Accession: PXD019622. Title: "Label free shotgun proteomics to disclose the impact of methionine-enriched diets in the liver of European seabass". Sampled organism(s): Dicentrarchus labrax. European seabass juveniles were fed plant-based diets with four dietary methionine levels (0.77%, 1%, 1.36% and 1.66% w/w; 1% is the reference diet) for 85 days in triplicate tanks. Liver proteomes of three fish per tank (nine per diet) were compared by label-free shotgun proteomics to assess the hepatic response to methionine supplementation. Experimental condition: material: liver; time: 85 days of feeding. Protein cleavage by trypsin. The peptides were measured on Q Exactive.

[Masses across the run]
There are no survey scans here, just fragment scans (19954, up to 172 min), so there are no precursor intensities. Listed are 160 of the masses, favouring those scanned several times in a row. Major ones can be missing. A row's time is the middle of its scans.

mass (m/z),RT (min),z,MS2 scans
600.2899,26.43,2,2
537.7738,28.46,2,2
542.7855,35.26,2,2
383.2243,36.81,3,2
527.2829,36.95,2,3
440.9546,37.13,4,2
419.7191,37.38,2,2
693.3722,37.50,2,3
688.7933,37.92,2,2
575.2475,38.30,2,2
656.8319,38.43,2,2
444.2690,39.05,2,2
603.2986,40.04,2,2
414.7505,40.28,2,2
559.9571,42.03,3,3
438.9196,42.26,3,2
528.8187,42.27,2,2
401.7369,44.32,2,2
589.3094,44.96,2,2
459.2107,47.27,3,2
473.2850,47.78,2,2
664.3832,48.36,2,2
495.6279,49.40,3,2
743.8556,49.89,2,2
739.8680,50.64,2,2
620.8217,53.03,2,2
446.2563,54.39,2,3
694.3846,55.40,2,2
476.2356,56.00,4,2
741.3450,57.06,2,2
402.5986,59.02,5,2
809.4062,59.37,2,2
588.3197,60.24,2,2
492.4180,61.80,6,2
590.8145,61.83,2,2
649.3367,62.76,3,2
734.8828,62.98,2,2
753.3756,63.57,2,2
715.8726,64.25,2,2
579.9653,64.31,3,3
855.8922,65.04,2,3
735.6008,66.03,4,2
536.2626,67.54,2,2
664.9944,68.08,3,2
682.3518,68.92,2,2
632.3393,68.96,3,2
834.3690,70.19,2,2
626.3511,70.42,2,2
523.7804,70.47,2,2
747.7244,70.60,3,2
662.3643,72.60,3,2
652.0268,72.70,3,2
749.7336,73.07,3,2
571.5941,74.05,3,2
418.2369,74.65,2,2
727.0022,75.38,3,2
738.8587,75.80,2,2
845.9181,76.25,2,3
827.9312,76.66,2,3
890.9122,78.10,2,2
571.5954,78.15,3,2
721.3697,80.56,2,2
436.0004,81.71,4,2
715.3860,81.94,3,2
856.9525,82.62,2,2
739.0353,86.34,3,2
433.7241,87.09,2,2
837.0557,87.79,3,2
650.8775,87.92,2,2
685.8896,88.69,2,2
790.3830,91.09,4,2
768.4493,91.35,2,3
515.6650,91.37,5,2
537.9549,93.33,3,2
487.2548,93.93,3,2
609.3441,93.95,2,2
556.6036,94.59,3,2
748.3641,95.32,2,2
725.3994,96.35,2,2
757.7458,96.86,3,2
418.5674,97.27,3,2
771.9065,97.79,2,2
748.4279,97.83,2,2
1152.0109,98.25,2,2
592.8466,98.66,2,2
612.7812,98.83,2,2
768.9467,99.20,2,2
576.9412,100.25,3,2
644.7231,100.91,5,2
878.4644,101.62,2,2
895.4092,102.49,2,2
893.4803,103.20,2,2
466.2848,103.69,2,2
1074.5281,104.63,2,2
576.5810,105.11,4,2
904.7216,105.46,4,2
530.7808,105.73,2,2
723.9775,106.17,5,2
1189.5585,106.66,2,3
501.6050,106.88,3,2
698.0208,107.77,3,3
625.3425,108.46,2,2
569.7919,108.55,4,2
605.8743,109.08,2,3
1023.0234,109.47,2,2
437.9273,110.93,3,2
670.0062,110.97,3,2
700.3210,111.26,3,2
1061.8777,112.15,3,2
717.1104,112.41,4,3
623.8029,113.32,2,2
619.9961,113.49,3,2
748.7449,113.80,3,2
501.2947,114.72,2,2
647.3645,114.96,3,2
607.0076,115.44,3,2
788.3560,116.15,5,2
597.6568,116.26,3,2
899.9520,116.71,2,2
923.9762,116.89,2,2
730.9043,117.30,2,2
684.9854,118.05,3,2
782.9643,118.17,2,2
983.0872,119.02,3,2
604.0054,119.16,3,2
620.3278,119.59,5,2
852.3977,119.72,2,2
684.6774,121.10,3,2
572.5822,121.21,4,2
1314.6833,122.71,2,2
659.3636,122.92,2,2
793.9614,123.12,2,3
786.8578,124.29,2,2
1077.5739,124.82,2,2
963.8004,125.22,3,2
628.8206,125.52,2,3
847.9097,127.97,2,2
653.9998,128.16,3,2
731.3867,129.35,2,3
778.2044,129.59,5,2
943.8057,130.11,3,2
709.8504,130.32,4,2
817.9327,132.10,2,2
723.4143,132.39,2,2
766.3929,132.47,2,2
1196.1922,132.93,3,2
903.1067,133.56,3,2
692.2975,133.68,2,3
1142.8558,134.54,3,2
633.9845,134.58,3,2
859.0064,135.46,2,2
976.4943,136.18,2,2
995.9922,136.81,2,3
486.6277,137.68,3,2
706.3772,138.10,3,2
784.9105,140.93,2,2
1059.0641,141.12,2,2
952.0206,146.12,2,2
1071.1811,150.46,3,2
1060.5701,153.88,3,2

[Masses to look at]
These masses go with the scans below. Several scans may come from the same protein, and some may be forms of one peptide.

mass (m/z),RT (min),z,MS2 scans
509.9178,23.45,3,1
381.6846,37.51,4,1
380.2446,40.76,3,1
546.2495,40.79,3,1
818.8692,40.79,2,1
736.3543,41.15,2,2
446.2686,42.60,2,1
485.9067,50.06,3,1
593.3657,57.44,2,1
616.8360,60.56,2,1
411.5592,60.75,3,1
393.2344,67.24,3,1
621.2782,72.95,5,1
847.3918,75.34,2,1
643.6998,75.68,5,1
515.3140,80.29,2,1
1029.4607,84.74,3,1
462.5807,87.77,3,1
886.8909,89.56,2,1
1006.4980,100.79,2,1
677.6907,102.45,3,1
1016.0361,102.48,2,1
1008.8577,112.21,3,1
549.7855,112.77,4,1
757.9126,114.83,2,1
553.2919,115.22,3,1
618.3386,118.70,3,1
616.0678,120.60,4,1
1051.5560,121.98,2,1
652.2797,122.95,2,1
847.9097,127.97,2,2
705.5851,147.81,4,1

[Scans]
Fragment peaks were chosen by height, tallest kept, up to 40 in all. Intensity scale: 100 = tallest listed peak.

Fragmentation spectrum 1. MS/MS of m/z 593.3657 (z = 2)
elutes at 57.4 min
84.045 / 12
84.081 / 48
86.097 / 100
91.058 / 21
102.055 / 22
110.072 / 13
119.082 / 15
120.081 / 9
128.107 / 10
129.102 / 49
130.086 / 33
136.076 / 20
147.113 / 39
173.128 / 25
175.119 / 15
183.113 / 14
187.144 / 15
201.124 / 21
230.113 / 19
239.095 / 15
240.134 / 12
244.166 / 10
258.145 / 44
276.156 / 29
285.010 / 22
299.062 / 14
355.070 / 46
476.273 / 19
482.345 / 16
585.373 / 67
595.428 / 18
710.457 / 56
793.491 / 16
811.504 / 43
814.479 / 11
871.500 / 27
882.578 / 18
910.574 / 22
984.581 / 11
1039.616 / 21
Peaks accounted for:
147.113	y1 +K
276.156	y2 +E
476.273	y4 +TV
482.345	b4
595.428	b5 +L
710.457	b6 +D
811.504	b7 +T
910.574	b8 +V
1039.616	b9 +E
129.102	y1-H2O
130.086	y1-NH3
258.145	y2-H2O
793.491	b7-H2O
882.578	a8
173.128	int(TV-CO)
183.113	int(TV-H2O)
201.124	int(TV)
84.045	imm(E-H2O)
84.081	imm(K-NH3)
86.097	imm(L/I)
102.055	imm(E)
Proposed peptide: RVLLLDTVEK, probability 99%
Protein: Spectrin beta chain (sptbn2, A0A8C4DBY1)

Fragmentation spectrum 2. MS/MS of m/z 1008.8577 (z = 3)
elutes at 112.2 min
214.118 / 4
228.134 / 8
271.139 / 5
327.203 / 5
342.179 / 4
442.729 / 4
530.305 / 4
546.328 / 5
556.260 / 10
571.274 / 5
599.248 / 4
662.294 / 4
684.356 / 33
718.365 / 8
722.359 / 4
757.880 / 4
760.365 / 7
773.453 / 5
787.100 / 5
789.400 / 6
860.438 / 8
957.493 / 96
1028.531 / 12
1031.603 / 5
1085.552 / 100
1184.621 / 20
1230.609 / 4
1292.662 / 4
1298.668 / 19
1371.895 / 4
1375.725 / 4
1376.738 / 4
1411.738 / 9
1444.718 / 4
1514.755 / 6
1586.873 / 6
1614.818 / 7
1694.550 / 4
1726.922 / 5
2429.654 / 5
Peaks accounted for:
530.305	y5
718.365	y7 +GM
789.400	y8 +A
860.438	y9 +A
957.493	y10 +P
1028.531	y11 +A
1085.552	y12 +G
1184.621	y13 +V
1298.668	y14 +N
1411.738	y15 +L
571.274	b5
684.356	b6 +L
1230.609	b11
722.359	b13 2+ +NV
1514.755	b14 +A
757.880	b14 2+
1726.922	b16 +VL
327.203	a3
214.118	int(NV)
228.134	int(LN)
271.139	int(NVG)
342.179	int(NVGA)
556.260	int(PESEL)
Proposed peptide: KPESELPTSNFNVAVLNVGAPAAGMNAAVR, probability 99%
Protein: ATP-dependent 6-phosphofructokinase (A0A8C4GVZ2)

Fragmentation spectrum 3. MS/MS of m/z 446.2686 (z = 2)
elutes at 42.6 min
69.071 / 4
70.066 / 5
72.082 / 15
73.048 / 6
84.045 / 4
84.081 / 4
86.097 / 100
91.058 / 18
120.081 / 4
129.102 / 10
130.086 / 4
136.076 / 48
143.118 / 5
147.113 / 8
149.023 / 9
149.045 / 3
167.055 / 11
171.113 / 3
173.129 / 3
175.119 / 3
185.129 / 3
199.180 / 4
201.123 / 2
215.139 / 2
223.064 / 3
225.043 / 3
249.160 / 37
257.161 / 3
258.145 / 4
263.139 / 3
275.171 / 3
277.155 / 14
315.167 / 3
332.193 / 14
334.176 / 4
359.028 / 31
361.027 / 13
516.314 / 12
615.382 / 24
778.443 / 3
Peaks accounted for:
147.113	y1 +K
275.171	y3 +AG
516.314	y5 +LQ
615.382	y6 +V
778.443	y7 +Y
277.155	b2 +LY
129.102	y1-H2O
130.086	y1-NH3
257.161	y3-H2O
258.145	y3-NH3
249.160	a2
263.139	int(YV)
72.082	imm(V)
84.045	imm(Q-NH3)
84.081	imm(K-NH3)
86.097	imm(L/I)
136.076	imm(Y)
Proposed peptide: LYVLQAGK, probability 95%
Protein: Iodothyronine deiodinase (dio1, A0A8C4EPS8)

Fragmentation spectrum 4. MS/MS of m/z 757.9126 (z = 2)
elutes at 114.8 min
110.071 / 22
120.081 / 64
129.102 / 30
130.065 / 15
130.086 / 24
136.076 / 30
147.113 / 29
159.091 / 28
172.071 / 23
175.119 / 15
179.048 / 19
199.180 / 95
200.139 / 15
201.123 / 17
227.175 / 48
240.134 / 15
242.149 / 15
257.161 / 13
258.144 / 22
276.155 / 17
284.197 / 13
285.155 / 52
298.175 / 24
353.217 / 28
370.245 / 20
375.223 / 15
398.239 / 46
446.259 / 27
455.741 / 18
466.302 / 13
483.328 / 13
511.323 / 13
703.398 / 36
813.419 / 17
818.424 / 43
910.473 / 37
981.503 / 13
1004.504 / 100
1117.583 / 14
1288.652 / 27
Peaks accounted for:
147.113	y1 +K
276.155	y2 +E
375.223	y3 +V
446.259	y4 +A
703.398	y7 +GSL
818.424	y8 +D
1004.504	y9 +W
1117.583	y10 +I
1288.652	y12 +GN
227.175	b2 +IL
284.197	b3 +G
398.239	b4 +N
511.323	b5 +I
129.102	y1-H2O
130.086	y1-NH3
258.144	y2-H2O
199.180	a2
370.245	a4
483.328	a5
172.071	int(GN)
201.123	int(SL)
285.155	int(LGN)
159.091	imm(W)
Proposed peptide: ILGNIWDGSLAVEK, probability 99%
Protein: Nuclear pore complex protein Nup155 (nup155, A0A8C4EXC7)

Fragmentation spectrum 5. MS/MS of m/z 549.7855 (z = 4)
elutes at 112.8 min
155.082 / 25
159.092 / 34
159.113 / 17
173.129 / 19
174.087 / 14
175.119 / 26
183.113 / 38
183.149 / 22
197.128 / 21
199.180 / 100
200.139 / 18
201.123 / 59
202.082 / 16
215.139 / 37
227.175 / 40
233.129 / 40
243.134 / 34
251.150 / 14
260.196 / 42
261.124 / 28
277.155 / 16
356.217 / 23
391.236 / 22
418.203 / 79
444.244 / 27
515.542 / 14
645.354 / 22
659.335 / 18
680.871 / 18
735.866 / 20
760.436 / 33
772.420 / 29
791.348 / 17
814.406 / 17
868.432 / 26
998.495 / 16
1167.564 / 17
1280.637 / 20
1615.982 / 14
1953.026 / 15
Peaks accounted for:
260.196	y2 +IK
391.236	y3 +M
659.335	y5 +MH
772.420	y6 +L
1167.564	y9 +EEH
1280.637	y10 +L
814.406	y13 2+ +SPY
227.175	b2 +LL
356.217	b3 +E
199.180	a2
Proposed peptide: LLEVNSPYLEEHLMHMIK, probability 99%
Protein: Nuclear pore complex protein Nup155 (nup155, A0A8C4EXC7)

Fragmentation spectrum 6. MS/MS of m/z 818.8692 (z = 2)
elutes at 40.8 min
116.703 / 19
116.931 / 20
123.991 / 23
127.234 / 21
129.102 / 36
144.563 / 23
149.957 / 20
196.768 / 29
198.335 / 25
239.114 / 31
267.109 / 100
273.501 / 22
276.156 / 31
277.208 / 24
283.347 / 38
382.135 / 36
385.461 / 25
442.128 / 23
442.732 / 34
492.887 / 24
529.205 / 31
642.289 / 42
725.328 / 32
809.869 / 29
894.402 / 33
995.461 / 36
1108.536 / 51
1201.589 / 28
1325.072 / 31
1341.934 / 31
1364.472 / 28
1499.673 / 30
Peaks accounted for:
276.156	y2 +EK
894.402	y8
995.461	y9 +T
1108.536	y10 +L
1499.673	y13 +EDF
267.109	b2 +HE
382.135	b3 +D
529.205	b4 +F
642.289	b5 +L
129.102	y1-H2O
725.328	b6-H2O
239.114	a2
809.869	precursor-H2O 2+
Proposed peptide: HEDFLTTTEASEEK, probability 99%
Protein: Spectrin beta chain (sptbn2, A0A8C4DBY1)

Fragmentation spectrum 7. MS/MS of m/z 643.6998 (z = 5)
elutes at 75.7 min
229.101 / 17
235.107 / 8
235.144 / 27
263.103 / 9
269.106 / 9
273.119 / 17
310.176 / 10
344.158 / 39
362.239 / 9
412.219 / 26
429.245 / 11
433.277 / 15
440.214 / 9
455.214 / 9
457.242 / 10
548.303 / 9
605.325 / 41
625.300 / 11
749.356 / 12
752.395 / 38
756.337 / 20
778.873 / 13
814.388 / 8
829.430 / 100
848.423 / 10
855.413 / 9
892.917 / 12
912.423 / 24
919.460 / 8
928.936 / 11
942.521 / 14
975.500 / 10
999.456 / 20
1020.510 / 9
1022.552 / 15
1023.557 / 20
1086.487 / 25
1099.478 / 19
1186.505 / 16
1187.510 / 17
Peaks accounted for:
362.239	y3 +SKK
433.277	y4 +A
548.303	y5 +D
605.325	y6 +G
752.395	y7 +F
912.423	y8 +C[+57.0215]
999.456	y9 +S
1086.487	y10 +S
Proposed peptide: LPMPNLRDELHHSGWNAC[+57.0215]SSC[+57.0215]FGDASKK, probability 90%
Protein: Methanethiol oxidase (selenbp1, A0A8C4DN00)

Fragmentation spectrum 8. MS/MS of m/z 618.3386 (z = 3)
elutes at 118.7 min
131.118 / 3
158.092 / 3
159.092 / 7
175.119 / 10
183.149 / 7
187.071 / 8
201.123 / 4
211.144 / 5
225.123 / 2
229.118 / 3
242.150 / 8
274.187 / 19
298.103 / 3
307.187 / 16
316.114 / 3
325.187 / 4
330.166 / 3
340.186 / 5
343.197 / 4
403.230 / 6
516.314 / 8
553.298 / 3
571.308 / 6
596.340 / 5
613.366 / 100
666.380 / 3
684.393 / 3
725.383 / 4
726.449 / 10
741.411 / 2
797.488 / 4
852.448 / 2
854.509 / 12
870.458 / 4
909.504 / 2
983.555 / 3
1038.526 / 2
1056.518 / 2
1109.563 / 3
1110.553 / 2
Peaks accounted for:
175.119	y1 +R
274.187	y2 +V
403.230	y3 +E
516.314	y4 +L
613.366	y5 +P
307.187	y5 2+
726.449	y6 +I
797.488	y7 +A
854.509	y8 +G
983.555	y9 +E
242.150	b2 +LQ
343.197	b3 +T
571.308	b5 +LD
684.393	b6 +L
741.411	b7 +G
870.458	b8 +E
1056.518	b10 +EG
158.092	y1-NH3
596.340	y5-NH3
225.123	b2-NH3
325.187	b3-H2O
553.298	b5-H2O
666.380	b6-H2O
852.448	b8-H2O
183.149	int(IP-CO)
187.071	int(GE)
201.123	int(LD-CO)
211.144	int(IP)
229.118	int(LD)
298.103	int(GEE-H2O)
316.114	int(GEE)
330.166	int(TLD)
340.186	int(PLE)
Proposed peptide: LQTLDLGEEGAIPLEVR, probability 99%
Protein: Methanethiol oxidase (selenbp1, A0A8C4DN00)

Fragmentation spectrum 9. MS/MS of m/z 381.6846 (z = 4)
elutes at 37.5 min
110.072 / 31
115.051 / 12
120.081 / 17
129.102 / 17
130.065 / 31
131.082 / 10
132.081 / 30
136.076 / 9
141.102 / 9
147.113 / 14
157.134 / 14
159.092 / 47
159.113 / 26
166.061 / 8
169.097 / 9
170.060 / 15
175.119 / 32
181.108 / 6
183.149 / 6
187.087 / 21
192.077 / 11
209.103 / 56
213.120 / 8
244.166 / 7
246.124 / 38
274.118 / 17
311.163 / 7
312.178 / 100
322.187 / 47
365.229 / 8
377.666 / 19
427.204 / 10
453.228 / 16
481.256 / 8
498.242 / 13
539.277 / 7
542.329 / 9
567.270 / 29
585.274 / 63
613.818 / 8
Peaks accounted for:
175.119	y1 +R
312.178	y2 +H
427.204	y3 +D
498.242	y4 +A
585.274	y5 +S
209.103	b2 +AH
322.187	b3 +I
453.228	b4 +M
567.270	b5 +N
377.666	y6-NH3 2+
181.108	a2
539.277	a5
246.124	int(SW-CO)
274.118	int(SW)
110.072	imm(H)
159.092	imm(W)
Proposed peptide: AHIMNVSWSADHR, probability 99%
Protein: Dihydrolipoamide acetyltransferase component of pyruvate dehydrogenase complex (dbt, A0A8C4DXP5)

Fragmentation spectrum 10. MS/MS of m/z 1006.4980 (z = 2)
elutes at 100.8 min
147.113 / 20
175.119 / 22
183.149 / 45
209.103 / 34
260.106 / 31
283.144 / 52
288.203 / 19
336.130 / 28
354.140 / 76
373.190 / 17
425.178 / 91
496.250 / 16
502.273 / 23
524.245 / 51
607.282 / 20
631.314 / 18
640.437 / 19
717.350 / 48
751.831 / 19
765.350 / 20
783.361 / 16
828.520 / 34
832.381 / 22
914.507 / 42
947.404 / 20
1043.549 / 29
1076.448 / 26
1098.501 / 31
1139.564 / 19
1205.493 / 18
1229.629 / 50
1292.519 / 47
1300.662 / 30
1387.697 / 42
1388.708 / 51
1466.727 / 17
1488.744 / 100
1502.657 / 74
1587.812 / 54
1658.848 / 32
Peaks accounted for:
175.119	y1 +R
502.273	y5
631.314	y6 +E
914.507	y9 +GLL
1043.549	y10 +E
1229.629	y11 +W
1300.662	y12 +A
1387.697	y13 +S
1488.744	y14 +T
1587.812	y15 +V
1658.848	y16 +A
354.140	b3 +SEH
425.178	b4 +A
524.245	b5 +V
783.361	b8 +TSA
336.130	b3-H2O
607.282	b6-H2O
765.350	b8-H2O
496.250	a5
209.103	int(HA)
1388.708	y13 13C
Proposed peptide: SEHAVTSAWEGLLEAGQAR, probability 99%
Protein: Spectrin beta chain (sptbn2, A0A8C4DBY1)

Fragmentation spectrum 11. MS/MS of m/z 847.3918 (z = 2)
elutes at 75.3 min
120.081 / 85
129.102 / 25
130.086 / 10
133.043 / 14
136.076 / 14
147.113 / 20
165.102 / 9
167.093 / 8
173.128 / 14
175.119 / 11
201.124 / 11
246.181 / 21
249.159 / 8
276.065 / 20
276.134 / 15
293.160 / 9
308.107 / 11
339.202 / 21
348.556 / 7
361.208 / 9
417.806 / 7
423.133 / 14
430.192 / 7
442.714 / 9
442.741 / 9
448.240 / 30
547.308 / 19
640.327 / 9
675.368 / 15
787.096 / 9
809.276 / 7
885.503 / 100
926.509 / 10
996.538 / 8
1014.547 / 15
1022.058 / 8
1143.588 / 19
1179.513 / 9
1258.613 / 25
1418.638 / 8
Peaks accounted for:
147.113	y1 +K
246.181	y2 +V
361.208	y3 +D
448.240	y4 +S
547.308	y5 +V
675.368	y6 +Q
885.503	y8 +PI
1014.547	y9 +E
1143.588	y10 +E
1258.613	y11 +D
1418.638	y12 +C[+57.0215]
276.134	b3 +GAF
809.276	b7
129.102	y1-H2O
130.086	y1-NH3
996.538	y9-H2O
276.065	int(C[+57.0215]D)
308.107	int(FC[+57.0215])
339.202	int(PIQ)
423.133	int(FC[+57.0215]D)
430.192	int(QVSD)
640.327	int(PIQVSD)
120.081	imm(F)
133.043	imm(C(cam))
Proposed peptide: GAFC[+57.0215]DEEPIQVSDVK, probability 99%
Protein: Inositol-1-monophosphatase (LOC127369541, A0A8C4HPN3)

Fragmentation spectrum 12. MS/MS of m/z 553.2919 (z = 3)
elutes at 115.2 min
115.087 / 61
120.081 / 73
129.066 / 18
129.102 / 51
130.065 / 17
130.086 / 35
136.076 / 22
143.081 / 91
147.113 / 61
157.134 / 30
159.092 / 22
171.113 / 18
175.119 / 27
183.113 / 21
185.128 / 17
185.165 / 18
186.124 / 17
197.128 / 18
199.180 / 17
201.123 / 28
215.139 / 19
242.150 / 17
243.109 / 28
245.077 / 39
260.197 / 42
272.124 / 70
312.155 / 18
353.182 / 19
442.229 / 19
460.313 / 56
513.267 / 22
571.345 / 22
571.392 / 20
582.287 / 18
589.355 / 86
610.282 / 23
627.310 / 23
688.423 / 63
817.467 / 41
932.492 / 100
Peaks accounted for:
147.113	y1 +K
260.197	y2 +I
460.313	y4 +SL
589.355	y5 +E
688.423	y6 +V
817.467	y7 +E
932.492	y8 +D
143.081	b2 +AA
272.124	b3 +E
442.229	b5 +LG
513.267	b6 +A
627.310	b7 +N
129.102	y1-H2O
130.086	y1-NH3
571.345	y5-H2O
610.282	b7-NH3
115.087	a2
129.066	int(GA)
171.113	int(LG)
183.113	int(SL-H2O)
201.123	int(SL)
242.150	int(LGA)
243.109	int(GAN)
245.077	int(DE)
Proposed peptide: AAELGANVDEVESLIK, probability 99%
Protein: Spectrin beta chain (sptbn2, A0A8C4DBY1)

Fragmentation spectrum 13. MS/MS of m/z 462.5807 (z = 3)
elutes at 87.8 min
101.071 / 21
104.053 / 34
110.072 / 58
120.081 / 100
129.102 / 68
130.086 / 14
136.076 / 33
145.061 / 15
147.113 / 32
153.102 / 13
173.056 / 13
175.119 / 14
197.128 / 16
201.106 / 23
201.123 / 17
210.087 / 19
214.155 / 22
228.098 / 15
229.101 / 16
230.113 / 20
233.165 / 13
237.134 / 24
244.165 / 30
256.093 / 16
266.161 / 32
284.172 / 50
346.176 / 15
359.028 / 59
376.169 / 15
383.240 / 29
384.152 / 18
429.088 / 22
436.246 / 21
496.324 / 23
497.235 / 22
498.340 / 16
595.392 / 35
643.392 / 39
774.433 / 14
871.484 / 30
Peaks accounted for:
147.113	y1 +K
284.172	y2 +H
383.240	y3 +V
496.324	y4 +I
643.392	y5 +F
774.433	y6 +M
871.484	y7 +P
436.246	y7 2+
173.056	b2 +DG
129.102	y1-H2O
130.086	y1-NH3
266.161	y2-H2O
256.093	b3-H2O
384.152	b4-H2O
497.235	b5-H2O
145.061	a2
201.106	int(PM-CO)
229.101	int(PM)
230.113	int(TQ)
237.134	int(VH)
376.169	int(PMF)
101.071	imm(Q)
104.053	imm(M)
110.072	imm(H)
120.081	imm(F)
Proposed peptide: DGTQIPMFIVHK, probability 99%
Protein: Prolyl endopeptidase (prep, A0A8C4HGG4)

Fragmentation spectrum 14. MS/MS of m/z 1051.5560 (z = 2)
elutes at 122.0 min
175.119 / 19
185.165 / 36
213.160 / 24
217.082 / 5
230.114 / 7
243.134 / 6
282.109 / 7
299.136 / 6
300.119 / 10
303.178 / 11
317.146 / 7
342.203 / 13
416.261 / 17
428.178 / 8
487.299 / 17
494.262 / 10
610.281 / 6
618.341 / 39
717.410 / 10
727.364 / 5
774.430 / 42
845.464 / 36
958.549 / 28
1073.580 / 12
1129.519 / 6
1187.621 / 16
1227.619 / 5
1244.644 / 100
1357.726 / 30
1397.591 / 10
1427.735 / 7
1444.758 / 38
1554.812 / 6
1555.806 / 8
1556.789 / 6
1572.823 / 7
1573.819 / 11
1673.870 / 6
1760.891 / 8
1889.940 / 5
Peaks accounted for:
175.119	y1 +R
303.178	y2 +Q
416.261	y3 +L
487.299	y4 +A
618.341	y5 +M
717.410	y6 +V
774.430	y7 +G
845.464	y8 +A
958.549	y9 +L
1073.580	y10 +D
1187.621	y11 +N
1244.644	y12 +G
1357.726	y13 +L
1444.758	y14 +S
1572.823	y15 +Q
1673.870	y16 +T
1760.891	y17 +S
1889.940	y18 +E
213.160	b2 +VI
342.203	b3 +E
1227.619	y12-NH3
1427.735	y14-NH3
1554.812	y15-H2O
727.364	b7-H2O
185.165	a2
217.082	int(ES)
230.114	int(TQ)
243.134	int(IE)
299.136	int(STQ-H2O)
317.146	int(STQ)
1555.806	y15-H2O 13C
1573.819	y15 13C
Proposed peptide: VIESTQSLGNDLAGVMALQR, probability 90%
Protein: Spectrin beta chain (sptbn2, A0A8C4DBY1)

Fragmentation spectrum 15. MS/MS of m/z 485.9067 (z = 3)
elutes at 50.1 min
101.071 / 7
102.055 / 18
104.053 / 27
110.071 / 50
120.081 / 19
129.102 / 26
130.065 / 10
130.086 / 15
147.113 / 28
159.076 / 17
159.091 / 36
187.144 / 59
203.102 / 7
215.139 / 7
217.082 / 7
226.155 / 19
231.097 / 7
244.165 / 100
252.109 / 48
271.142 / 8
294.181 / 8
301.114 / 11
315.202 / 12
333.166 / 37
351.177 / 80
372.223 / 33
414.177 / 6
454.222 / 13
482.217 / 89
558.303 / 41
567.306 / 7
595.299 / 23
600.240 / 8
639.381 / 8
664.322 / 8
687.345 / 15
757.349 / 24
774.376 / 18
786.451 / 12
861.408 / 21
Peaks accounted for:
147.113	y1 +K
244.165	y2 +P
315.202	y3 +A
372.223	y4 +G
558.303	y5 +W
687.345	y6 +E
774.376	y7 +S
861.408	y8 +S
252.109	b2 +HN
351.177	b3 +V
482.217	b4 +M
595.299	b5 +I
129.102	y1-H2O
130.086	y1-NH3
226.155	y2-H2O
271.142	y5-NH3 2+
757.349	y7-NH3
333.166	b3-H2O
664.322	b6-H2O
454.222	a4
567.306	a5
217.082	int(SE)
102.055	imm(E)
104.053	imm(M)
110.071	imm(H)
159.091	imm(W)
Proposed peptide: HNVMISSEWGAPK, probability 99%
Protein: Methanethiol oxidase (selenbp1, A0A8C4DN00)

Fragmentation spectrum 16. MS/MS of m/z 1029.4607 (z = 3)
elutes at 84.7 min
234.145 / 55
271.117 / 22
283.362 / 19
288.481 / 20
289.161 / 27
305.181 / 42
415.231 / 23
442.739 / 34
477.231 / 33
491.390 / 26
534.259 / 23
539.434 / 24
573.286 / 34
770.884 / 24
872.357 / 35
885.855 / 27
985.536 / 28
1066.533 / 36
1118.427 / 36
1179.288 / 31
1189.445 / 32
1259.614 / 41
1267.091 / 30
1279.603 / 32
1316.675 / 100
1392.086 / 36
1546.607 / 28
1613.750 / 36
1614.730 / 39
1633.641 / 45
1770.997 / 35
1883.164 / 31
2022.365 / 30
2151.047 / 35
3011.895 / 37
Peaks accounted for:
234.145	y2 +SK
305.181	y3 +A
477.231	y5 +GD
1118.427	y10
1189.445	y11 +A
1546.607	y14 +GWN
1633.641	y15 +S
885.855	y16 2+ +H
1066.533	b9
1316.675	b11 +LH
770.884	b13 2+ +HS
Proposed peptide: LPMPNLRDELHHSGWNAC[+57.0215]SSC[+57.0215]FGDASK, probability 90%
Protein: Methanethiol oxidase (selenbp1, A0A8C4DN00)

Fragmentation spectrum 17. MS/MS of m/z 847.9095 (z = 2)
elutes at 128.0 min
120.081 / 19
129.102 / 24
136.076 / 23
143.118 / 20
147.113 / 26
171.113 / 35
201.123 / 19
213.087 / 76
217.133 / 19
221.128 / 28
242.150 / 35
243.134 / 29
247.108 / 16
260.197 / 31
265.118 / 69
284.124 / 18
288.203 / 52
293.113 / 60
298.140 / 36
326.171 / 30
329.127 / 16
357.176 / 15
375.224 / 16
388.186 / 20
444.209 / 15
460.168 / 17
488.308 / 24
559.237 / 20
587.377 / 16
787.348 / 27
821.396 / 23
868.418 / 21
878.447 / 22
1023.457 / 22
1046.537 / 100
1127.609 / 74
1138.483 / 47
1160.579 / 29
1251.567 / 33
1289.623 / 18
Peaks accounted for:
147.113	y1 +K
260.197	y2 +L
375.224	y3 +D
488.308	y4 +L
587.377	y5 +V
878.447	y7 +C[+57.0215]M
1046.537	y9 +PA
1160.579	y10 +N
1289.623	y11 +E
293.113	b2 +EY
129.102	y1-H2O
388.186	b3-H2O
265.118	a2
329.127	int(PAC[+57.0215])
357.176	int(LEN)
460.168	int(PAC[+57.0215]M)
559.237	int(PAC[+57.0215]MV)
136.076	imm(Y)
Proposed peptide: EYLENPAC[+57.0215]MVLDLK, probability 99%
Protein: Dihydrolipoamide acetyltransferase component of pyruvate dehydrogenase complex (dbt, A0A8C4DXP5)
Further peaks fit a co-eluting peptide: DSLQIDSDWTMDIR (2+), giving y2 288.203, b4 444.209, y6 821.396, y8 1023.457, y9 1138.483, y10 1251.567

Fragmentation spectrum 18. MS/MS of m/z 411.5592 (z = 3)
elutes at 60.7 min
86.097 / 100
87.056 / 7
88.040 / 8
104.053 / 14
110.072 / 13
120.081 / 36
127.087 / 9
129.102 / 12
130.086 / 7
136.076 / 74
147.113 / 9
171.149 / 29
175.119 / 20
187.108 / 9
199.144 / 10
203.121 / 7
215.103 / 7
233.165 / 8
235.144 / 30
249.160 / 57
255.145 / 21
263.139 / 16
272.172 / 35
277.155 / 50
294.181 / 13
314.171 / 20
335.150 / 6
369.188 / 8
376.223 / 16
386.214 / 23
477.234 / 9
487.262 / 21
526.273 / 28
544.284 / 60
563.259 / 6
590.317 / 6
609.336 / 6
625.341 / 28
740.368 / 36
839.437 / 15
Peaks accounted for:
175.119	y1 +R
272.172	y2 +P
386.214	y3 +N
487.262	y4 +T
544.284	y5 +G
277.155	b2 +IY
376.223	b3 +V
590.317	b5 +VD
255.145	y2-NH3
369.188	y3-NH3
526.273	y5-H2O
625.341	y6-H2O
740.368	y7-H2O
839.437	y8-H2O
249.160	a2
171.149	int(VV-CO)
187.108	int(VD-CO)
199.144	int(VV)
215.103	int(VD)
235.144	int(YV-CO)
263.139	int(YV)
314.171	int(VVD)
477.234	int(YVVD)
86.097	imm(L/I)
87.056	imm(N)
88.040	imm(D)
136.076	imm(Y)
Proposed peptide: IYVVDVGTNPR, probability 99%
Protein: Methanethiol oxidase (selenbp1, A0A8C4DN00)

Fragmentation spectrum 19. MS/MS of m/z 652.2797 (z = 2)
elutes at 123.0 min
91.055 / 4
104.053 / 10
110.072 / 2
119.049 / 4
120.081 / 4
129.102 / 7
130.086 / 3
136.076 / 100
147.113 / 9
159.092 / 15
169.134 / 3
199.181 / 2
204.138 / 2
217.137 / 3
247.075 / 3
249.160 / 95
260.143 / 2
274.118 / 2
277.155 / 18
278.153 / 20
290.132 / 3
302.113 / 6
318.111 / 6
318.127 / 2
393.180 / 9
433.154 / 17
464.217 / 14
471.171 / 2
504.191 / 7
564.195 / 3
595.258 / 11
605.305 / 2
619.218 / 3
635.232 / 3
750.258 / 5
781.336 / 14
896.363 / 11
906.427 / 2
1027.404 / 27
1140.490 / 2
Peaks accounted for:
147.113	y1 +K
278.153	y2 +M
393.180	y3 +D
464.217	y4 +A
595.258	y5 +M
781.336	y6 +W
896.363	y7 +D
1027.404	y8 +M
1140.490	y9 +I
277.155	b2 +YI
129.102	y1-H2O
130.086	y1-NH3
260.143	y2-H2O
249.160	a2
247.075	int(MD)
274.118	int(DW-CO)
290.132	int(WM-CO)
302.113	int(DW)
318.111	int(MAD)
318.127	int(WM)
433.154	int(MDW)
504.191	int(DWMA)
564.195	int(MDWM)
104.053	imm(M)
136.076	imm(Y)
159.092	imm(W)
Proposed peptide: YIMDWMADMK, probability 99%
Protein: Spectrin beta chain (sptbn2, A0A8C4DBY1)

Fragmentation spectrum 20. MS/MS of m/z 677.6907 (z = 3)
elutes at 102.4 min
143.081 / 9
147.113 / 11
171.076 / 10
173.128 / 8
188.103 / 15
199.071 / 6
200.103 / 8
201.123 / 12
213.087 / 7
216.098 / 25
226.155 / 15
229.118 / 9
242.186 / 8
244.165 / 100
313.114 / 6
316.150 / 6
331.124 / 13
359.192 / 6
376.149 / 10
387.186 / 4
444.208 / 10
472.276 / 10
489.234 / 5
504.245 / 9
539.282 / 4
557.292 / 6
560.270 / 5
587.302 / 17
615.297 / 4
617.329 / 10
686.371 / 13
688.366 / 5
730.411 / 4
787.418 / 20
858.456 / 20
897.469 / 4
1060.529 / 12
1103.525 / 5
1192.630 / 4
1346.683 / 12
Peaks accounted for:
147.113	y1 +K
244.165	y2 +P
359.192	y3 +D
472.276	y4 +I
587.302	y5 +D
686.371	y6 +V
787.418	y7 +T
858.456	y8 +A
1346.683	y12
216.098	b2 +NT
331.124	b3 +D
444.208	b4 +I
557.292	b5 +L
897.469	b8 +KPD
1060.529	b9 +Y
226.155	y2-H2O
199.071	b2-NH3
313.114	b3-H2O
539.282	b5-H2O
188.103	a2
173.128	int(TV-CO)
201.123	int(TV)
213.087	int(PD)
229.118	int(DI)
242.186	int(LK)
316.150	int(TVD)
376.149	int(PDY)
387.186	int(ATVD)
489.234	int(PDYL)
504.245	int(KPDY)
560.270	int(PDYLA)
Proposed peptide: NTDILKPDYLATVDIDPK, probability 99%
Protein: Methanethiol oxidase (selenbp1, A0A8C4DN00)

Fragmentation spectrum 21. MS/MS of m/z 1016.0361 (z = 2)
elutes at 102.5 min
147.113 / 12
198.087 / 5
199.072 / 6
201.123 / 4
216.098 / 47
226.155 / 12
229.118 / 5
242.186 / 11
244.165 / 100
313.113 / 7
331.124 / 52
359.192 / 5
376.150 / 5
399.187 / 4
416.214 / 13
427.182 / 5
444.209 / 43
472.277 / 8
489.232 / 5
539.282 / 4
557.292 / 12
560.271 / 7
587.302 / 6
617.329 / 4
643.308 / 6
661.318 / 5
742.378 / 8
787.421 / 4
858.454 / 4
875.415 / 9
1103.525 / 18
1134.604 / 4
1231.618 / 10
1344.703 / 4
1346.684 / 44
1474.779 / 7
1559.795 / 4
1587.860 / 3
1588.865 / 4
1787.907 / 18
Same neutral mass as scan 20, in a different charge state and at about the same time. Recurring here: that scan's y1, y2, y3, y4, y5, y7, y8 and y12.
Peaks accounted for:
147.113	y1 +K
244.165	y2 +P
359.192	y3 +D
472.277	y4 +I
587.302	y5 +D
787.421	y7 +TV
858.454	y8 +A
1134.604	y10 +YL
1346.684	y12 +PD
1474.779	y13 +K
1587.860	y14 +L
216.098	b2 +NT
331.124	b3 +D
444.209	b4 +I
557.292	b5 +L
1559.795	b14
1787.907	b16 +ID
226.155	y2-H2O
1231.618	y11-H2O
198.087	b2-H2O
199.072	b2-NH3
313.113	b3-H2O
427.182	b4-NH3
539.282	b5-H2O
416.214	a4
201.123	int(TV)
229.118	int(DI)
242.186	int(LK)
376.150	int(PDY)
489.232	int(PDYL)
560.271	int(PDYLA)
661.318	int(PDYLAT)
1588.865	y14 13C
Proposed peptide: NTDILKPDYLATVDIDPK, probability 99%
Protein: Methanethiol oxidase (selenbp1, A0A8C4DN00)

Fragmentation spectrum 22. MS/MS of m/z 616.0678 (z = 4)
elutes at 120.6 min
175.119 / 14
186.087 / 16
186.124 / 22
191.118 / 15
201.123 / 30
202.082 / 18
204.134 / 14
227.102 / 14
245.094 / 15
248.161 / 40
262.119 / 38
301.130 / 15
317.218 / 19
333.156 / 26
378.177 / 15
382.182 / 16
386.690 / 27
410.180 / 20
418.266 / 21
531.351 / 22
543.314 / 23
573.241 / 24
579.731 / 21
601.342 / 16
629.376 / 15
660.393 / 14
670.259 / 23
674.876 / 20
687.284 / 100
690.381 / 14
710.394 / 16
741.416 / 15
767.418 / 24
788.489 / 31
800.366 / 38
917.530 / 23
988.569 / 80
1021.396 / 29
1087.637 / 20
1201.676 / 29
Peaks accounted for:
248.161	y2 +TK
418.266	y4 +GL
531.351	y5 +L
660.393	y6 +E
788.489	y7 +K
917.530	y8 +E
988.569	y9 +A
1087.637	y10 +V
1201.676	y11 +N
601.342	y11 2+
674.876	y12 2+ +F
710.394	y13 2+ +A
767.418	y14 2+ +N
202.082	b2 +SN
410.180	b4 +AH
573.241	b5 +Y
687.284	b6 +N
800.366	b7 +L
201.123	y4-NH3 2+
670.259	b6-NH3
382.182	a4
186.087	int(NA)
262.119	int(FN)
301.130	int(HY)
333.156	int(NAF)
Proposed peptide: SNAHYNLQNAFNVAEKELGLTK, probability 99%
Protein: Spectrin beta chain (sptbn2, A0A8C4DBY1)

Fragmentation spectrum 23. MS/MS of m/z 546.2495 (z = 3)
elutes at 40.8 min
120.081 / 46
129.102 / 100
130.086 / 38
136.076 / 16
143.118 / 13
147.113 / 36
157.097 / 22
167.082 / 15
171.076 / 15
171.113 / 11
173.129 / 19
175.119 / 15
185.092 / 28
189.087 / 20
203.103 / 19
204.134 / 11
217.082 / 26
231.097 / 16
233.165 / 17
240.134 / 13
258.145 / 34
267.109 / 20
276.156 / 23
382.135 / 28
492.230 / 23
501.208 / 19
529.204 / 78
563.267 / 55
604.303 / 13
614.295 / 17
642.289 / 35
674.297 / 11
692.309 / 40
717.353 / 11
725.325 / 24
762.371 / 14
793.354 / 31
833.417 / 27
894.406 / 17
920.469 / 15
The same neutral mass as scan 6, at another charge and at about the same time. Shared peaks include scan 6's b2, b3, b4, b5, y2 and y8.
Peaks accounted for:
147.113	y1 +K
276.156	y2 +E
203.103	y3 2+ +E
492.230	y4 +S
563.267	y5 +A
692.309	y6 +E
793.354	y7 +T
894.406	y8 +T
267.109	b2 +HE
382.135	b3 +D
529.204	b4 +F
642.289	b5 +L
129.102	y1-H2O
130.086	y1-NH3
258.145	y2-H2O
674.297	y6-H2O
725.325	b6-H2O
501.208	a4
614.295	a5
189.087	int(SE-CO)
217.082	int(SE)
231.097	int(TE)
120.081	imm(F)
Proposed peptide: HEDFLTTTEASEEK, probability 99%
Protein: Spectrin beta chain (sptbn2, A0A8C4DBY1)

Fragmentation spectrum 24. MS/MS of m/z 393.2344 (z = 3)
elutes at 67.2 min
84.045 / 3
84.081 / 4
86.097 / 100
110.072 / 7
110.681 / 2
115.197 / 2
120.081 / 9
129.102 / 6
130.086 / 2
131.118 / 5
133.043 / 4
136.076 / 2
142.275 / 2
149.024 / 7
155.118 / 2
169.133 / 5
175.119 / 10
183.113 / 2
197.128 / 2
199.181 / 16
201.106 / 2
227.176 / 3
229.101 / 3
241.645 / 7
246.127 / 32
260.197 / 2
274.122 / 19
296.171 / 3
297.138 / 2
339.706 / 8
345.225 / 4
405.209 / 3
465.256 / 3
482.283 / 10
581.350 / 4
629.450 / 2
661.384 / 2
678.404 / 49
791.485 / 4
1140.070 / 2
Peaks accounted for:
175.119	y1 +R
345.225	y3 +GL
482.283	y4 +H
241.645	y4 2+
581.350	y5 +V
678.404	y6 +P
339.706	y6 2+
791.485	y7 +I
227.176	b2 +IL
465.256	y4-NH3
661.384	y6-NH3
199.181	a2
169.133	int(PV-CO)
197.128	int(PV)
246.127	int(LC[+57.0215]-CO)
274.122	int(LC[+57.0215])
86.097	imm(L/I)
110.072	imm(H)
133.043	imm(C(cam))
Proposed peptide: ILC[+57.0215]IPVHGLR, probability 99%
Protein: Inositol-1-monophosphatase (LOC127369541, A0A8C4HPN3)

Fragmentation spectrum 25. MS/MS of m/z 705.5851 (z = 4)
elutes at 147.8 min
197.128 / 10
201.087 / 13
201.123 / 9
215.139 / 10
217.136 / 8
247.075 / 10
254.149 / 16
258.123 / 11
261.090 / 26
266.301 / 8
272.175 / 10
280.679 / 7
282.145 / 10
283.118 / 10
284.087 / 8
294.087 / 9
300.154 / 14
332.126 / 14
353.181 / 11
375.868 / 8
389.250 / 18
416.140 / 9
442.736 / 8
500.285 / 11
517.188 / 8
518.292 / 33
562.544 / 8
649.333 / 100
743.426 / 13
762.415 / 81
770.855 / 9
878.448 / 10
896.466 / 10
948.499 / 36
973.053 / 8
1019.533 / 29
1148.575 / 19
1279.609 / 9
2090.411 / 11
Peaks accounted for:
389.250	y3 +TLR
518.292	y4 +E
649.333	y5 +M
762.415	y6 +I
948.499	y7 +W
1019.533	y8 +A
1148.575	y9 +E
1279.609	y10 +M
201.087	b2 +EA
300.154	b3 +V
896.466	b8
770.855	b14 2+
500.285	y4-H2O
282.145	b3-H2O
353.181	b4-H2O
878.448	b8-H2O
197.128	int(TL-H2O)
215.139	int(TL)
247.075	int(DM)
258.123	int(AW)
261.090	int(ME)
332.126	int(MEA)
416.140	int(DAND)
Proposed peptide: EAVALHQFQTDANDMEAWIMETLR, probability 90%
Protein: Spectrin beta chain (sptbn2, A0A8C4DBY1)

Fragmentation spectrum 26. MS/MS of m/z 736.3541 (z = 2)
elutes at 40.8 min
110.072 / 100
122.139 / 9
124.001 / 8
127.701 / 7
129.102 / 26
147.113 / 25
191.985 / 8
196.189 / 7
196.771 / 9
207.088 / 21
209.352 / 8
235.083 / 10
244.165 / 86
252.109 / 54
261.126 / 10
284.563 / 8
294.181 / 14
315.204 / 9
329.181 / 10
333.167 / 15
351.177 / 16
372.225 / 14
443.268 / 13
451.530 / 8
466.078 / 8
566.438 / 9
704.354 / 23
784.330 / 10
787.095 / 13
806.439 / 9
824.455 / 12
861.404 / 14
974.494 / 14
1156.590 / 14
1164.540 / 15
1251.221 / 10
Compared with scan 15, the neutral mass is about 16.00 Da heavier. The peaks in common include that scan's b2, b3, y1, y2, y3, y4 and y8.
Peaks accounted for:
147.113	y1 +K
244.165	y2 +P
315.204	y3 +A
372.225	y4 +G
861.404	y8
974.494	y9 +I
252.109	b2 +HN
351.177	b3 +V
129.102	y1-H2O
235.083	b2-NH3
333.167	b3-H2O
1164.540	b11-CH4SO
704.354	precursor-CH4SO 2+
261.126	int(M[+15.9949]I)
110.072	imm(H)
Proposed peptide: HNVM[+15.9949]ISSEWGAPK, probability 99%
Protein: Methanethiol oxidase (selenbp1, A0A8C4DN00)

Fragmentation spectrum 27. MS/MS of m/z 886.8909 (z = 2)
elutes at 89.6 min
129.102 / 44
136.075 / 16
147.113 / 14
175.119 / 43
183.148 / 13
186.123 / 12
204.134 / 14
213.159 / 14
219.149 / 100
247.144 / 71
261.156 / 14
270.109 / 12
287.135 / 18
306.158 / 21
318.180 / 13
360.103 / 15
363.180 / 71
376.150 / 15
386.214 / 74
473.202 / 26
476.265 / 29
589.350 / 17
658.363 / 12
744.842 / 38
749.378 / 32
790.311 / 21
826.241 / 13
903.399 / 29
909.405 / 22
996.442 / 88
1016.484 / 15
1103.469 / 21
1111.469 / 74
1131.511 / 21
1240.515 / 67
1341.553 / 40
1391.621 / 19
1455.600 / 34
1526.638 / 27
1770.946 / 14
Peaks accounted for:
175.119	y1 +R
306.158	y2 +M
363.180	y3 +G
476.265	y4 +L
589.350	y5 +L
749.378	y6 +C[+57.0215]
909.405	y7 +C[+57.0215]
996.442	y8 +S
1111.469	y9 +D
1240.515	y10 +E
1341.553	y11 +T
1455.600	y12 +N
1526.638	y13 +A
247.144	b2 +VF
318.180	b3 +A
219.149	a2
287.135	int(ANT)
Proposed peptide: VFANTEDSC[+57.0215]C[+57.0215]LLGMR, probability 99%
Protein: ATP-dependent 6-phosphofructokinase (A0A8C4GVZ2)

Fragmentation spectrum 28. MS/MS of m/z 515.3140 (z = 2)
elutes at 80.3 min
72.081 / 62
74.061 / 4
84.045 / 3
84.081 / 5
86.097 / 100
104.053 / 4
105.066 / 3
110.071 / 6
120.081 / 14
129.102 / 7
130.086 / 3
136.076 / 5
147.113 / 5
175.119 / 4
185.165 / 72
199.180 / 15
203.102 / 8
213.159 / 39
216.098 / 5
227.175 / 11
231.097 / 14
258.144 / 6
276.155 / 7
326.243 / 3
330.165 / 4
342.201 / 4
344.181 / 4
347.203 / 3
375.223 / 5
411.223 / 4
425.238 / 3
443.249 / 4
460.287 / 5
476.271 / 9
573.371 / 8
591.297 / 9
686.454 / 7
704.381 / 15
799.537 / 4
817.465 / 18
Against scan 1, the neutral mass is about 156.10 Da lighter. Recurring here: scan 1's y1, y2 and y4. Moved by the same mass: that scan's b4 to 326.243 (b3 here).
Peaks accounted for:
147.113	y1 +K
276.155	y2 +E
375.223	y3 +V
476.271	y4 +T
591.297	y5 +D
704.381	y6 +L
817.465	y7 +L
213.159	b2 +VL
326.243	b3 +L
129.102	y1-H2O
130.086	y1-NH3
258.144	y2-H2O
344.181	y6-NH3 2+
185.165	a2
199.180	int(LL-CO)
227.175	int(LL)
330.165	int(LDT)
342.201	int(LLD)
443.249	int(LLDT)
72.081	imm(V)
74.061	imm(T)
84.045	imm(E-H2O)
84.081	imm(K-NH3)
86.097	imm(L/I)
Proposed peptide: VLLLDTVEK, probability 99%
Protein: Spectrin beta chain (sptbn2, A0A8C4DBY1)

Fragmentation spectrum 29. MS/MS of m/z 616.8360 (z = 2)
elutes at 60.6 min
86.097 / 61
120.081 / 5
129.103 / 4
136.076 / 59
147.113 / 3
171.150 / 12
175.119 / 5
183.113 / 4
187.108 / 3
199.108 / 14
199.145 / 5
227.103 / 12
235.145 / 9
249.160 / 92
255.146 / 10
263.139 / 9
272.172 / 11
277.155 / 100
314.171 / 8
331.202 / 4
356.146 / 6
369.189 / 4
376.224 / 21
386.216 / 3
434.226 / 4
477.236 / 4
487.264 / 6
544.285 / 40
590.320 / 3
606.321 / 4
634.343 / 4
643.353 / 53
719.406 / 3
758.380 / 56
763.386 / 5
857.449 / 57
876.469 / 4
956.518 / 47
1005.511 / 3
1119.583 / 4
Same neutral mass as scan 18, at another charge and at about the same time. The peaks in common include that scan's b2, b3, b5, y1, y2, y3, y4 and y5.
Peaks accounted for:
175.119	y1 +R
272.172	y2 +P
386.216	y3 +N
487.264	y4 +T
544.285	y5 +G
643.353	y6 +V
758.380	y7 +D
857.449	y8 +V
956.518	y9 +V
1119.583	y10 +Y
277.155	b2 +IY
376.224	b3 +V
590.320	b5 +VD
255.146	y2-NH3
369.189	y3-NH3
249.160	a2
171.150	int(VV-CO)
199.145	int(VV)
235.145	int(YV-CO)
263.139	int(YV)
314.171	int(VVD)
477.236	int(YVVD)
86.097	imm(L/I)
136.076	imm(Y)
Proposed peptide: IYVVDVGTNPR, probability 99%
Protein: Methanethiol oxidase (selenbp1, A0A8C4DN00)

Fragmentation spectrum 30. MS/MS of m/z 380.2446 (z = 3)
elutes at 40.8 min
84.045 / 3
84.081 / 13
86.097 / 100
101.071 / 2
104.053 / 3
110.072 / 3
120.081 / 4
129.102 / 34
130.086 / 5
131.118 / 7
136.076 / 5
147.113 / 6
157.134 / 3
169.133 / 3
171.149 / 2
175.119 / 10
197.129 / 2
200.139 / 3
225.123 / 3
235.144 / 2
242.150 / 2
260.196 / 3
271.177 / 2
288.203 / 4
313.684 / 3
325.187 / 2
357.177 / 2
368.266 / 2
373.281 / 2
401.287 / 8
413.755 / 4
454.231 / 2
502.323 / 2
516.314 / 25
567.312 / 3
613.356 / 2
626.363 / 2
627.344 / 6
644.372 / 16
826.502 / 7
Peaks accounted for:
147.113	y1 +K
260.196	y2 +I
373.281	y3 +L
502.323	y4 +E
826.502	y7 +PVQ
413.755	y7 2+
129.102	y1-H2O
130.086	y1-NH3
613.356	y5-NH3
197.129	b4-NH3 2+
157.134	a2
200.139	int(AK)
325.187	int(PVQ)
357.177	int(VQE)
454.231	int(PVQE)
567.312	int(PVQEL)
84.045	imm(E-H2O)
84.081	imm(K-NH3)
86.097	imm(L/I)
101.071	imm(Q)
Proposed peptide: LAKPVQELIK, probability 99%
Protein: Poly [ADP-ribose] polymerase (A0A8C4HHY2)

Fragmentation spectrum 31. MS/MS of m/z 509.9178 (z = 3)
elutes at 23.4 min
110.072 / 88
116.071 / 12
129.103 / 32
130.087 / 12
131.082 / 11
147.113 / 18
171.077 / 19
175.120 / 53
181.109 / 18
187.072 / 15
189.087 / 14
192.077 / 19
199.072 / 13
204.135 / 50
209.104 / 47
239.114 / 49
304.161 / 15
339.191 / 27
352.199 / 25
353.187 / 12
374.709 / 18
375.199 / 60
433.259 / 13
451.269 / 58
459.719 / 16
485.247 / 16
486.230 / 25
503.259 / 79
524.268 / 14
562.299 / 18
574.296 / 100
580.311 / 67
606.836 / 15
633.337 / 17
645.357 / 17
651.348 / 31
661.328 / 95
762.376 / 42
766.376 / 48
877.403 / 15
Peaks accounted for:
175.120	y1 +R
304.161	y2 +E
375.199	y3 +A
503.259	y4 +Q
574.296	y5 +A
661.328	y6 +S
762.376	y7 +T
877.403	y8 +D
239.114	b2 +HT
352.199	b3 +L
451.269	b4 +V
580.311	b5 +E
651.348	b6 +A
766.376	b7 +D
485.247	y4-H2O
486.230	y4-NH3
433.259	b4-H2O
562.299	b5-H2O
633.337	b6-H2O
171.077	int(TS-H2O)
187.072	int(AD)
189.087	int(TS)
110.072	imm(H)
Proposed peptide: HTLVEADTSAQAER, probability 99%
Protein: Spectrin beta chain (sptbn2, A0A8C4DBY1)

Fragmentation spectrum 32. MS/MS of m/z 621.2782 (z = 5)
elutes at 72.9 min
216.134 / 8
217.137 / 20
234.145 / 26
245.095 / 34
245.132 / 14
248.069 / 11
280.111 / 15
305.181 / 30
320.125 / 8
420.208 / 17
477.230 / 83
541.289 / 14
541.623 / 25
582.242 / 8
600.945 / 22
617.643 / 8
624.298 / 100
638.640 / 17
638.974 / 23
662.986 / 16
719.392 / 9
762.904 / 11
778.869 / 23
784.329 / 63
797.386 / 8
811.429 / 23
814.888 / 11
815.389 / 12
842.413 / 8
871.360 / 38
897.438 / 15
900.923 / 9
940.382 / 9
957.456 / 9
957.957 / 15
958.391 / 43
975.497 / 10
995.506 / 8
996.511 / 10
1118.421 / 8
Against scan 16, this peptide measures about 15.99 Da heavier. Shared peaks include scan 16's y2, y3, y5 and y10.
Peaks accounted for:
234.145	y2 +SK
305.181	y3 +A
420.208	y4 +D
477.230	y5 +G
624.298	y6 +F
784.329	y7 +C[+57.0215]
871.360	y8 +S
958.391	y9 +S
1118.421	y10 +C[+57.0215]
957.456	b16 2+
638.640	b16 3+
216.134	y2-H2O
940.382	y9-H2O
245.095	int(PM[+15.9949])
248.069	int(C[+57.0215]S)
320.125	int(FGD)
638.974	b16 3+ 13C
957.957	b16 2+ 13C
Proposed peptide: LPM[+15.9949]PNLRDELHHSGWNAC[+57.0215]SSC[+57.0215]FGDASK, probability 90%
Protein: Methanethiol oxidase (selenbp1, A0A8C4DN00)

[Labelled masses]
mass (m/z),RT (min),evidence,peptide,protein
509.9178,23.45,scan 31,HTLVEADTSAQAER,sptbn2
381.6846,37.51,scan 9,AHIMNVSWSADHR,dbt
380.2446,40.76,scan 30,LAKPVQELIK,Poly [ADP-ribose] polymerase (A0A8C4HHY2)
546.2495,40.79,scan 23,HEDFLTTTEASEEK,sptbn2
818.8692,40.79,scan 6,HEDFLTTTEASEEK,sptbn2
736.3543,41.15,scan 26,HNVM[+15.9949]ISSEWGAPK,selenbp1
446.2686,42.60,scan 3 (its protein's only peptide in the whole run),LYVLQAGK,dio1 (rests on one peptide)
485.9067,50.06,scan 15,HNVMISSEWGAPK,selenbp1
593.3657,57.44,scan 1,RVLLLDTVEK,sptbn2
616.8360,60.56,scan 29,IYVVDVGTNPR,selenbp1
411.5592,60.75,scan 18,IYVVDVGTNPR,selenbp1
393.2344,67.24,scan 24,ILC[+57.0215]IPVHGLR,Inositol-1-monophosphatase (A0A8C4HPN3)
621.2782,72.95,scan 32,LPM[+15.9949]PNLRDELHHSGWNAC[+57.0215]SSC[+57.0215]FGDASK,selenbp1
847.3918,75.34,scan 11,GAFC[+57.0215]DEEPIQVSDVK,Inositol-1-monophosphatase (A0A8C4HPN3)
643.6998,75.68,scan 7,LPMPNLRDELHHSGWNAC[+57.0215]SSC[+57.0215]FGDASKK,selenbp1
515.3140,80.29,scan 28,VLLLDTVEK,sptbn2
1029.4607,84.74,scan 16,LPMPNLRDELHHSGWNAC[+57.0215]SSC[+57.0215]FGDASK,selenbp1
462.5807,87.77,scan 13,DGTQIPMFIVHK,prep
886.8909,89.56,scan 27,VFANTEDSC[+57.0215]C[+57.0215]LLGMR,ATP-dependent 6-phosphofructokinase (A0A8C4GVZ2)
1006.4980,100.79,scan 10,SEHAVTSAWEGLLEAGQAR,sptbn2
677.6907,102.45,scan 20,NTDILKPDYLATVDIDPK,selenbp1
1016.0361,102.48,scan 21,NTDILKPDYLATVDIDPK,selenbp1
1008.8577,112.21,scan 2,KPESELPTSNFNVAVLNVGAPAAGMNAAVR,ATP-dependent 6-phosphofructokinase (A0A8C4GVZ2)
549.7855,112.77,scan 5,LLEVNSPYLEEHLMHMIK,nup155
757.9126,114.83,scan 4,ILGNIWDGSLAVEK,nup155
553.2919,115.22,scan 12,AAELGANVDEVESLIK,sptbn2
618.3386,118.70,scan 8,LQTLDLGEEGAIPLEVR,selenbp1
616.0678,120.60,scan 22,SNAHYNLQNAFNVAEKELGLTK,sptbn2
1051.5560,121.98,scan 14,VIESTQSLGNDLAGVMALQR,sptbn2
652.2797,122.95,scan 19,YIMDWMADMK,sptbn2
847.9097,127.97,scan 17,EYLENPAC[+57.0215]MVLDLK,dbt
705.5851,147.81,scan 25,EAVALHQFQTDANDMEAWIMETLR,sptbn2

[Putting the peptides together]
- Scans 1, 6, 10, 12, 14, 19, 22, 23, 25, 28 and 31: 10 peptides of Spectrin beta chain (sptbn2, A0A8C4DBY1). These scans cover residues 266-287, 577-586, 608-621, 780-803, 1015-1034, 1249-1262, 1922-1950 and 2079-2094 of its 2388 residues.
- Scans 2 and 27: 2 peptides of ATP-dependent 6-phosphofructokinase (A0A8C4GVZ2). These scans cover residues 427-456 and 789-803 of its 873 residues.
- Scans 4 and 5: 2 peptides of Nuclear pore complex protein Nup155 (nup155, A0A8C4EXC7). These scans cover residues 658-671 and 1035-1052 of its 1375 residues.
- Scans 7, 8, 15, 16, 18, 20, 21, 26, 29 and 32: 6 peptides of Methanethiol oxidase (selenbp1, A0A8C4DN00). These scans cover residues 50-67, 78-105, 119-129, 211-223 and 254-270 of its 488 residues.
- Scans 9 and 17: 2 peptides of Dihydrolipoamide acetyltransferase component of pyruvate dehydrogenase complex (dbt, A0A8C4DXP5). These scans cover residues 455-467 and 483-496 of its 496 residues.
- Scans 11 and 24: 2 peptides of Inositol-1-monophosphatase (LOC127369541, A0A8C4HPN3). These scans cover residues 141-155 and 185-194 of its 284 residues.